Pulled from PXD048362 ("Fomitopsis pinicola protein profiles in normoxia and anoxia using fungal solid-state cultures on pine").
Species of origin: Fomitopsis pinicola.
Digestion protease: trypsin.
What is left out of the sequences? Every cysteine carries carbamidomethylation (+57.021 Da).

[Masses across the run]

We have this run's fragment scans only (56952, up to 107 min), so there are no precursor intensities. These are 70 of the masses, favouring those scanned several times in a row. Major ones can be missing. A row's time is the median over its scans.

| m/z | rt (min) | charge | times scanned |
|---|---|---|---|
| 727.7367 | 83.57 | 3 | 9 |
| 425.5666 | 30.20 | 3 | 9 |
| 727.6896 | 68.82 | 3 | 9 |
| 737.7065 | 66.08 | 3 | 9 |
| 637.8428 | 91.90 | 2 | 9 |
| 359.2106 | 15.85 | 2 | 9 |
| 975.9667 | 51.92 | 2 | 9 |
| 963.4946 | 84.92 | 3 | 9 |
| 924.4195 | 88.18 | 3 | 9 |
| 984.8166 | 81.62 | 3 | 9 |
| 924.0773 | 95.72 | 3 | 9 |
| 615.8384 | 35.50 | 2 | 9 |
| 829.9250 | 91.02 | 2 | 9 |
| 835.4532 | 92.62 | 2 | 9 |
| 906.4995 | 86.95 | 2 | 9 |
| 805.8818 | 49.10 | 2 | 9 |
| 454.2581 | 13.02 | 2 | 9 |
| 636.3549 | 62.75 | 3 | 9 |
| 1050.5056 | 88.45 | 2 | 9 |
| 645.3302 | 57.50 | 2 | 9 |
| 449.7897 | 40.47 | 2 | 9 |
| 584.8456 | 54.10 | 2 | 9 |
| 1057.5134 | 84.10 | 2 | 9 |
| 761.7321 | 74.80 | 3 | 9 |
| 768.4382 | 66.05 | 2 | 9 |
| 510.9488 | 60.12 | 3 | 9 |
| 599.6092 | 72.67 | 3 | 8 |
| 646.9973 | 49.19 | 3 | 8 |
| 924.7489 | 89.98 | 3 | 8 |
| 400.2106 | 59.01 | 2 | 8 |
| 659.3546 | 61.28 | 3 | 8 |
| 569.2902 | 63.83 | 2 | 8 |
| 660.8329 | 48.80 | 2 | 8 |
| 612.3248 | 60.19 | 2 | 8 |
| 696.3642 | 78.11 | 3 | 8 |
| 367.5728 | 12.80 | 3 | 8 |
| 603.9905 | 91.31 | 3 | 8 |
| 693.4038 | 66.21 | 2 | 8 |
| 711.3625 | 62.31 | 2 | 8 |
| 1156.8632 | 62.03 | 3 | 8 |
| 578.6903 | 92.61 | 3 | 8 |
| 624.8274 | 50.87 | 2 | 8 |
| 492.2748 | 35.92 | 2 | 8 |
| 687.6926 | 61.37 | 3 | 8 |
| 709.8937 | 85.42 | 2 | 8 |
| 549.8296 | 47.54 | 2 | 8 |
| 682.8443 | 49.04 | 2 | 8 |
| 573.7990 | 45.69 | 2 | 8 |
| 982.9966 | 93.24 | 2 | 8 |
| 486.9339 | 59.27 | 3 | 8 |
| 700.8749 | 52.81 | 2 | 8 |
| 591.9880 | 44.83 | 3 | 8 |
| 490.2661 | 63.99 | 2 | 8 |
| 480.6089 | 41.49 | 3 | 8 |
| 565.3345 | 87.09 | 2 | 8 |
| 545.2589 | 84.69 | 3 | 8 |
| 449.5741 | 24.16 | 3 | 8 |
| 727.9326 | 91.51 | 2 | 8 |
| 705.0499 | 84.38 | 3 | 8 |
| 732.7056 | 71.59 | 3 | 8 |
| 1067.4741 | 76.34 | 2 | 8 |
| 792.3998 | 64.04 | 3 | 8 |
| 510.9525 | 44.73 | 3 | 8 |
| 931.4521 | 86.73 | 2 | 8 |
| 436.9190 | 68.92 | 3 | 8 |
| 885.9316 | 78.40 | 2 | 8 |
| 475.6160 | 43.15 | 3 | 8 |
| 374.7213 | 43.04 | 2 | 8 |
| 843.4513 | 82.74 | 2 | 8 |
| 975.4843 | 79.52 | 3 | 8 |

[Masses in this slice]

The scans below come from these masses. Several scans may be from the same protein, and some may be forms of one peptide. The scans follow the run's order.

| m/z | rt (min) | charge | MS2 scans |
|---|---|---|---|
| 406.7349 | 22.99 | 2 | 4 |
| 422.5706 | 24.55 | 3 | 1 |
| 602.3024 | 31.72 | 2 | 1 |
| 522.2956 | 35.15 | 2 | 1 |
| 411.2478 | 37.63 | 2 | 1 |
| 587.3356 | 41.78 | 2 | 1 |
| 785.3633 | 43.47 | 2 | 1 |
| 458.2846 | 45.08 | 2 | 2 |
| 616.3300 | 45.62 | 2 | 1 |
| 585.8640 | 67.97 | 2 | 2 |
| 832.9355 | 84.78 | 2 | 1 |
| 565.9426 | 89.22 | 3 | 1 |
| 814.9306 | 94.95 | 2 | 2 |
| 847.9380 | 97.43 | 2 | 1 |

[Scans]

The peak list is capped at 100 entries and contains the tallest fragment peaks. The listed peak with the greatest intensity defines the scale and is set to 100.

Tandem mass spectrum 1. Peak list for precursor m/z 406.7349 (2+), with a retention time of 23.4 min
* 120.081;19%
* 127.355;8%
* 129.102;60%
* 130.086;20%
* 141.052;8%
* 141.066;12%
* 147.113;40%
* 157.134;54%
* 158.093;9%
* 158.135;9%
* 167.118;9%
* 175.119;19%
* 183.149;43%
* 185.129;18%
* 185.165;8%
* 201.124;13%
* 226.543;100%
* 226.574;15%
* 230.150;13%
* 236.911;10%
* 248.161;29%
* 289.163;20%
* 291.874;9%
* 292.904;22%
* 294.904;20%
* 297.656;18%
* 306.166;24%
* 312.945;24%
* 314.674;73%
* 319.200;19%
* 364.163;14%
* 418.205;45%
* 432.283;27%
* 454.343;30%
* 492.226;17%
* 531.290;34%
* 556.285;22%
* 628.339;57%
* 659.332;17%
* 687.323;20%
Fragment ions: 157.13 -> a2; 158.09 -> y1-NH3; 158.14 -> a2 M+1; 167.12 -> b2-H2O; 175.12 -> y1; 185.13 -> b2; 289.16 -> y2; 314.67 -> y5^2; 418.21 -> y3; 531.29 -> y4; 628.34 -> y5
Rank 1: ALPIENR 85%
Protein: Serine/threonine-protein kinase TOR (FOMPIDRAFT_1030078, S8E905, Fomitopsis schrenkii)
Probably co-isolated: GVRDQMVIATK [z=3] - 147.11 -> y1; 248.16 -> y2; 319.20 -> y3; 432.28 -> y4; 556.29 -> b5; 687.32 -> b6

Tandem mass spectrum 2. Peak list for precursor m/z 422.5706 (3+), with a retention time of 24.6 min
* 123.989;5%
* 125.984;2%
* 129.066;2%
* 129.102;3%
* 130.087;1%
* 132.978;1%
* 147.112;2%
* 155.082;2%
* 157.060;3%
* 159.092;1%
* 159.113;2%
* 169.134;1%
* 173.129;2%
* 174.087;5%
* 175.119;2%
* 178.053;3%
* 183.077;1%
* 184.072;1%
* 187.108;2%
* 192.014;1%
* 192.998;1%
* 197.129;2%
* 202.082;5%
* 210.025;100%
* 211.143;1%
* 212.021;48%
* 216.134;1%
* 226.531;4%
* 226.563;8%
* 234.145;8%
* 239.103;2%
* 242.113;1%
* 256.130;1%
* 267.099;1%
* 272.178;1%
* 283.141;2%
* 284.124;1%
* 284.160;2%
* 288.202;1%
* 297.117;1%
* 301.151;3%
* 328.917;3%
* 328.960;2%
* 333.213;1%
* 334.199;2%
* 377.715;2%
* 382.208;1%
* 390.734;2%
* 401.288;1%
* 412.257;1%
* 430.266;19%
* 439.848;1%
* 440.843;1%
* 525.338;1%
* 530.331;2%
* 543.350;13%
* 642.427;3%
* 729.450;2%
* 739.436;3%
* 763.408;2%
Fragment ions: 175.12 -> y1; 183.08 -> b2-NH3; 288.20 -> y2; 297.12 -> b3-NH3; 334.20 -> y5^2; 377.72 -> y6^2; 401.29 -> y3; 530.33 -> y4
Rank 1: QANVVSHELIR 90%
Protein: Serine/threonine-protein kinase TOR (FOMPIDRAFT_1030078, S8E905, Fomitopsis schrenkii)

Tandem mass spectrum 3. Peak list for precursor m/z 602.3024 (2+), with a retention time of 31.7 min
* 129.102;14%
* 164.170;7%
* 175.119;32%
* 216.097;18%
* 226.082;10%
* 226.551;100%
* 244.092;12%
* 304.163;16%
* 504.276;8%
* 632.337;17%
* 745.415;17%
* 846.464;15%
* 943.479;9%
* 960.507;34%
Fragment ions: 175.12 -> y1; 216.10 -> a2; 226.08 -> b2-H2O; 244.09 -> b2; 504.28 -> y4; 632.34 -> y5; 745.42 -> y6; 846.46 -> y7; 943.48 -> y8-NH3; 960.51 -> y8
Rank 1: NENTLQDTLR 99%
Protein: Serine/threonine-protein kinase TOR (FOMPIDRAFT_1030078, S8E905, Fomitopsis schrenkii)

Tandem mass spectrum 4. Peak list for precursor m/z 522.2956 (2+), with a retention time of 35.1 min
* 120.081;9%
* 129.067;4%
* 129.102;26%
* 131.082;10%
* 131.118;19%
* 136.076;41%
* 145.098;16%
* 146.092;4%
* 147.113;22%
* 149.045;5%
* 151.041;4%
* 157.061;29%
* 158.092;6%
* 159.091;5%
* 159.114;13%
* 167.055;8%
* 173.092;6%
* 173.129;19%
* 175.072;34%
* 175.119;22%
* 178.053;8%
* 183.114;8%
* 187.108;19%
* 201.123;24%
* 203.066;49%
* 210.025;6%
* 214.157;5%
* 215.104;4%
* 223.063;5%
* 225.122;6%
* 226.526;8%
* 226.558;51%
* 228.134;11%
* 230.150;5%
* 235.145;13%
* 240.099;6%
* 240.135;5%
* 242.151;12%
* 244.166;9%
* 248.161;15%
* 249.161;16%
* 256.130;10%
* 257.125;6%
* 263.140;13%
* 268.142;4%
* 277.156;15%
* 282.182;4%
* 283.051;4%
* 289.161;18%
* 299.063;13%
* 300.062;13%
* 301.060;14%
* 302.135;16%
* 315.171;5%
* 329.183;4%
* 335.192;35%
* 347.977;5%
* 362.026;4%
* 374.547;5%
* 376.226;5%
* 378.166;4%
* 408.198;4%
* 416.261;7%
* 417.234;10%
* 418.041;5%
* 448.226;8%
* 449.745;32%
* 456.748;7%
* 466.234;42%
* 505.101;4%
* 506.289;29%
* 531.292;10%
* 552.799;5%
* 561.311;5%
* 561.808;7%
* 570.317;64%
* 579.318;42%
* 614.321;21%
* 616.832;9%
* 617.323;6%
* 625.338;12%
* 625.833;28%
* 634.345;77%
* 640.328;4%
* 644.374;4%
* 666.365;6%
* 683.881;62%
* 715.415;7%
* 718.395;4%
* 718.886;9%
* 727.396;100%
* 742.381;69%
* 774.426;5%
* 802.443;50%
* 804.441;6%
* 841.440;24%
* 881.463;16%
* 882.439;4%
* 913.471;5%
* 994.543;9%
Fragment ions: 158.09 -> y1-NH3; 175.12 -> y1; 214.16 -> a2; 225.12 -> b2-NH3; 242.15 -> b2; 329.18 -> b3; 416.26 -> y3; 456.75 -> y8-H2O^2; 531.29 -> y4; 644.37 -> y5; 715.42 -> y6; 802.44 -> y7; 913.47 -> y8-NH3
Rank 1: LQSALDLQR 45%; alternatively LQSAIDLQR 45%
The I/L forms fit the peaks equally well.
Protein: Serine/threonine-protein kinase TOR (FOMPIDRAFT_1030078, S8E905, Fomitopsis schrenkii)
Probably co-isolated: SDVYIMSTK [z=2] - 147.11 -> y1; 203.07 -> b2; 248.16 -> y2; 302.14 -> b3; 335.19 -> y3; 466.23 -> y4; 579.32 -> y5; 742.38 -> y6

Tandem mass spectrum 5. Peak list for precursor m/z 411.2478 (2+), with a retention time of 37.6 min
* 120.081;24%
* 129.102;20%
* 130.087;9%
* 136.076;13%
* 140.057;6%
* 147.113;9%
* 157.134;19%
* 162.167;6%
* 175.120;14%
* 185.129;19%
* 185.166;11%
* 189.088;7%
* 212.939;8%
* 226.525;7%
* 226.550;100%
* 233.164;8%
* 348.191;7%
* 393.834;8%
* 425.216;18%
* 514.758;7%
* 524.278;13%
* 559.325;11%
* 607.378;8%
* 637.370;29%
Fragment ions: 136.08 -> immonium Y; 157.13 -> a2; 175.12 -> y1; 185.13 -> b2; 425.22 -> y3; 637.37 -> y5
Rank 1: ALLVYSR 65%
Protein: Serine/threonine-protein kinase TOR (FOMPIDRAFT_1030078, S8E905, Fomitopsis schrenkii), if the peptide is right

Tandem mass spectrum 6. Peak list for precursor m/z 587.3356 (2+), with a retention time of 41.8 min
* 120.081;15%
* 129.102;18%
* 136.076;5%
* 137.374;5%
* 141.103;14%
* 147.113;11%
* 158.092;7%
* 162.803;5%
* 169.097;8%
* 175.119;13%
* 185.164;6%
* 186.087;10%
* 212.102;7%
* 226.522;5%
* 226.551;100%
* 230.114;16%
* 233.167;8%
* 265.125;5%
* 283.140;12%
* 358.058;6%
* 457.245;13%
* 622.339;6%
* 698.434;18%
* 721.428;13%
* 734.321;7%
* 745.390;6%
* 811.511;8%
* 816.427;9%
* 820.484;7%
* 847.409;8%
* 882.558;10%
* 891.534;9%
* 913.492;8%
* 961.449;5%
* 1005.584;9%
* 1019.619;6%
Fragment ions: 129.10 -> y1-H2O; 136.08 -> immonium Y; 141.10 -> a2; 147.11 -> y1; 169.10 -> b2; 265.13 -> b3-H2O; 283.14 -> b3; 721.43 -> y6; 820.48 -> y7; 891.53 -> y8; 1005.58 -> y9
Rank 1: APNAVVYAQLK 99%
Protein: Serine/threonine-protein kinase TOR (FOMPIDRAFT_1030078, S8E905, Fomitopsis schrenkii)

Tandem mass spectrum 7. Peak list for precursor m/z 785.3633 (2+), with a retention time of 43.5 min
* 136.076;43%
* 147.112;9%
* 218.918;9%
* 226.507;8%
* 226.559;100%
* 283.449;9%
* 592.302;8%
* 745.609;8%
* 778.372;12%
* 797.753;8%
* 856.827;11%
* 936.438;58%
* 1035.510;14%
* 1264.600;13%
Fragment ions: 136.08 -> immonium Y; 147.11 -> y1; 592.30 -> y5; 778.37 -> y6; 936.44 -> y8; 1035.51 -> y9; 1264.60 -> y11
Rank 1: AAYDNVGTWSQTEK 90%
Protein: Aldehyde dehydrogenase (FOMPIDRAFT_1033370, S8DP86, Fomitopsis schrenkii)

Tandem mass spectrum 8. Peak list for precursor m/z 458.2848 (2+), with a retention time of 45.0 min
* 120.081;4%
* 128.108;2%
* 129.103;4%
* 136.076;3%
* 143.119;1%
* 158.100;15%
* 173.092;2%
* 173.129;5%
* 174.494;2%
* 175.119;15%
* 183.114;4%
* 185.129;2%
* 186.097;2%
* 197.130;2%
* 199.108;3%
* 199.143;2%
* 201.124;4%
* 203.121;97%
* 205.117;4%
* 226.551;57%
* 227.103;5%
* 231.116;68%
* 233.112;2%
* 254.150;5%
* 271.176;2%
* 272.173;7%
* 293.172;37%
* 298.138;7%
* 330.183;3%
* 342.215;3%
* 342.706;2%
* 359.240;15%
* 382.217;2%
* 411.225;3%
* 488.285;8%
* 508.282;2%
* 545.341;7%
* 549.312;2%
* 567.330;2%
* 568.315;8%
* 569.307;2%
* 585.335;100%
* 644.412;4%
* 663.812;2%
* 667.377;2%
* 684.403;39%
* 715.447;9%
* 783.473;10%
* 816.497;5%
Fragment ions: 173.13 -> a2; 175.12 -> y1; 183.11 -> b2-H2O; 201.12 -> b2; 254.15 -> b3-H2O; 545.34 -> y5; 644.41 -> y6; 715.45 -> y7; 816.50 -> y8
Rank 1: VTAVSLIGR 85%
Protein: Serine/threonine-protein kinase TOR (FOMPIDRAFT_1030078, S8E905, Fomitopsis schrenkii)
Probably co-isolated: MVVPEALR [z=2] - 231.12 -> b2; 330.18 -> b3; 359.24 -> y3; 488.29 -> y4; 585.34 -> y5; 684.40 -> y6; 783.47 -> y7

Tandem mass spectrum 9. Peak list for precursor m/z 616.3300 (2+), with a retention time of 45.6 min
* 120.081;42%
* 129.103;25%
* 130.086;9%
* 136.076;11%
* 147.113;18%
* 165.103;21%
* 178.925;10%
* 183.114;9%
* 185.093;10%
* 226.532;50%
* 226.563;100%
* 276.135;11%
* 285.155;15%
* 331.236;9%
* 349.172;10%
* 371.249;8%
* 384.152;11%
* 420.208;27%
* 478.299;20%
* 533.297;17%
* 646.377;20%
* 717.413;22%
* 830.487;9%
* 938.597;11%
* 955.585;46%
Fragment ions: 129.10 -> y1-H2O; 130.09 -> y1-NH3; 147.11 -> y1; 285.16 -> int(GNL); 349.17 -> y3; 384.15 -> b4-H2O; 420.21 -> y4; 533.30 -> y5; 646.38 -> y6; 717.41 -> y7
Rank 1: ETGNLALIASDK 99%
Protein: Aldehyde dehydrogenase (FOMPIDRAFT_1033370, S8DP86, Fomitopsis schrenkii)

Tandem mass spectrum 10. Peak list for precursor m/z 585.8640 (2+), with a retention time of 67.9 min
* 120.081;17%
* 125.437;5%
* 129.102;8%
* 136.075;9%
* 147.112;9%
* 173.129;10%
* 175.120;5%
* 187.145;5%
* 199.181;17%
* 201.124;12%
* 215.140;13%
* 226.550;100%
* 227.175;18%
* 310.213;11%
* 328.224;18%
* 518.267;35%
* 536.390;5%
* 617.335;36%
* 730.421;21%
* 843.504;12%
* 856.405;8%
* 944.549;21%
Fragment ions: 175.12 -> y1; 187.15 -> int(LT-CO); 199.18 -> a2; 215.14 -> int(LT); 227.18 -> b2; 310.21 -> b3-H2O; 328.22 -> b3; 518.27 -> y5; 617.34 -> y6; 730.42 -> y7; 843.50 -> y8; 944.55 -> y9
Rank 1: LLTLLVGATNR 99%
Protein: Serine/threonine-protein kinase TOR (FOMPIDRAFT_1030078, S8E905, Fomitopsis schrenkii)

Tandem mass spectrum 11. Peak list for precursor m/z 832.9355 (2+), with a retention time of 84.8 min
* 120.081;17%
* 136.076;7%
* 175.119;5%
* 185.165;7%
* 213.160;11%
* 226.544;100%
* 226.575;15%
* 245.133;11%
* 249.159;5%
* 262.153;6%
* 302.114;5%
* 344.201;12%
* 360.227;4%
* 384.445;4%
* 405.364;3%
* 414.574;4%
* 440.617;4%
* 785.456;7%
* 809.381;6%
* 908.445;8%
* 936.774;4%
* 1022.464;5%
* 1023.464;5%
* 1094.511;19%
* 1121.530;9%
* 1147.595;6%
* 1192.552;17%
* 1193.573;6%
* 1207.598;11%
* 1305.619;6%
Fragment ions: 120.08 -> immonium F; 175.12 -> y1; 185.17 -> a2; 213.16 -> b2; 360.23 -> b3; 1022.46 -> y8; 1023.46 -> y8 M+1; 1121.53 -> y9; 1192.55 -> y10; 1305.62 -> y11
Rank 1: VLFIAVNDEVFENR 90%
Protein: Serine/threonine-protein kinase TOR (FOMPIDRAFT_1030078, S8E905, Fomitopsis schrenkii)
Probably co-isolated: MLVLLGEVGGVEEYR [z=2] - 245.13 -> b2; 344.20 -> b3; 809.38 -> y7; 908.45 -> y8; 1094.51 -> y10; 1207.60 -> y11

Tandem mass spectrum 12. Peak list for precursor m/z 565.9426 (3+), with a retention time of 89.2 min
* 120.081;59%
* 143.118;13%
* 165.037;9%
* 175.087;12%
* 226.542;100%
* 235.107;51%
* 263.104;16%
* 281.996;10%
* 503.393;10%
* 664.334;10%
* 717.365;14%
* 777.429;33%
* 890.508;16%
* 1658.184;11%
Fragment ions: 120.08 -> immonium F; 235.11 -> a2; 263.10 -> b2; 664.33 -> y5; 717.37 -> y12^2; 777.43 -> y6; 890.51 -> y7
Rank 1: DFDFSGHILNEFVR 90%
Protein: Serine/threonine-protein kinase TOR (FOMPIDRAFT_1030078, S8E905, Fomitopsis schrenkii)

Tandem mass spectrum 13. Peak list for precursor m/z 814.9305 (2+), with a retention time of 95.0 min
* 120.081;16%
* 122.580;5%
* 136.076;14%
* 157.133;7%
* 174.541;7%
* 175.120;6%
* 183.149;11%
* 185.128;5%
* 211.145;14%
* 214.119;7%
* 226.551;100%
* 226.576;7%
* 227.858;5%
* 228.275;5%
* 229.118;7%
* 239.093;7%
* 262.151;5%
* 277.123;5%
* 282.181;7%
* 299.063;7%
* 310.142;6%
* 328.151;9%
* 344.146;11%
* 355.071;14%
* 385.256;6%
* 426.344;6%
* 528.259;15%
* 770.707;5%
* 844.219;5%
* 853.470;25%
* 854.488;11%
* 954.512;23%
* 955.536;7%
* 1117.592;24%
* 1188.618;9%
Fragment ions: 136.08 -> immonium Y; 175.12 -> y1; 282.18 -> int(PLA); 310.14 -> b3-H2O; 328.15 -> b3; 385.26 -> y3; 853.47 -> y7; 954.51 -> y8; 1117.59 -> y9; 1188.62 -> y10
Rank 1: [+42.0106]-STPLAYTPIEEIPR 99%
Protein: Aldehyde dehydrogenase (FOMPIDRAFT_1033370, S8DP86, Fomitopsis schrenkii)

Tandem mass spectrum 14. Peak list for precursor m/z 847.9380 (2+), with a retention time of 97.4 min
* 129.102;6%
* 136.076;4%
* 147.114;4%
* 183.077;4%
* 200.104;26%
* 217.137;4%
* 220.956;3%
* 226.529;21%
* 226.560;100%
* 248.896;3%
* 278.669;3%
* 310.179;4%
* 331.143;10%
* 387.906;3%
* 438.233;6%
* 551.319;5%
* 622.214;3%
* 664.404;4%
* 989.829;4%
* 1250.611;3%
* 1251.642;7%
Fragment ions: 129.10 -> y1-H2O; 136.08 -> immonium Y; 147.11 -> y1; 183.08 -> b2-NH3; 200.10 -> b2; 310.18 -> y2; 331.14 -> b3; 438.23 -> y3; 551.32 -> y4; 664.40 -> y5; 1251.64 -> y10
Rank 1: AQMLSELEEIIQYK 99%
Protein: Serine/threonine-protein kinase TOR (FOMPIDRAFT_1030078, S8E905, Fomitopsis schrenkii)

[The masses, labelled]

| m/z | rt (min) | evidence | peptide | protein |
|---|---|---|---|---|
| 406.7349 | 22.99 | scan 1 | ALPIENR | Serine/threonine-protein kinase TOR (S8E905) |
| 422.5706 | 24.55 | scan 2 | QANVVSHELIR | Serine/threonine-protein kinase TOR (S8E905) |
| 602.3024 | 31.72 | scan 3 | NENTLQDTLR | Serine/threonine-protein kinase TOR (S8E905) |
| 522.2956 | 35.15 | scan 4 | LQSALDLQR (I or L uncertain) | Serine/threonine-protein kinase TOR (S8E905) |
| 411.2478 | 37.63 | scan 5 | ALLVYSR (uncertain) | Serine/threonine-protein kinase TOR (S8E905), if the peptide is right |
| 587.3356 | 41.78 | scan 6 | APNAVVYAQLK | Serine/threonine-protein kinase TOR (S8E905) |
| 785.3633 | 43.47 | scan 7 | AAYDNVGTWSQTEK | Aldehyde dehydrogenase (S8DP86) |
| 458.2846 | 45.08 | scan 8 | VTAVSLIGR | Serine/threonine-protein kinase TOR (S8E905) |
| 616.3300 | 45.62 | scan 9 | ETGNLALIASDK | Aldehyde dehydrogenase (S8DP86) |
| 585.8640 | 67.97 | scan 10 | LLTLLVGATNR | Serine/threonine-protein kinase TOR (S8E905) |
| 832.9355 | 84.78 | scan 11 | VLFIAVNDEVFENR | Serine/threonine-protein kinase TOR (S8E905) |
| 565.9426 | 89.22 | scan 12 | DFDFSGHILNEFVR | Serine/threonine-protein kinase TOR (S8E905) |
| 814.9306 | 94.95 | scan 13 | [+42.0106]-STPLAYTPIEEIPR | Aldehyde dehydrogenase (S8DP86) |
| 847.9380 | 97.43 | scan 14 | AQMLSELEEIIQYK | Serine/threonine-protein kinase TOR (S8E905) |

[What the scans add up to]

- Scans 1, 2, 3, 4, 6, 8, 10, 11, 12 and 14: 10 peptides of Serine/threonine-protein kinase TOR (FOMPIDRAFT_1030078, S8E905, Fomitopsis schrenkii). These scans cover residues 28-36, 505-518, 604-626, 665-675, 1254-1260, 1471-1484, 1570-1580, 1726-1735 and 1838-1848 of its 2366 residues. Scan 5 may belong here too.
- Scans 7, 9 and 13: 3 peptides of Aldehyde dehydrogenase (FOMPIDRAFT_1033370, S8DP86, Fomitopsis schrenkii). These scans cover residues 2-15, 85-98 and 289-300 of its 478 residues.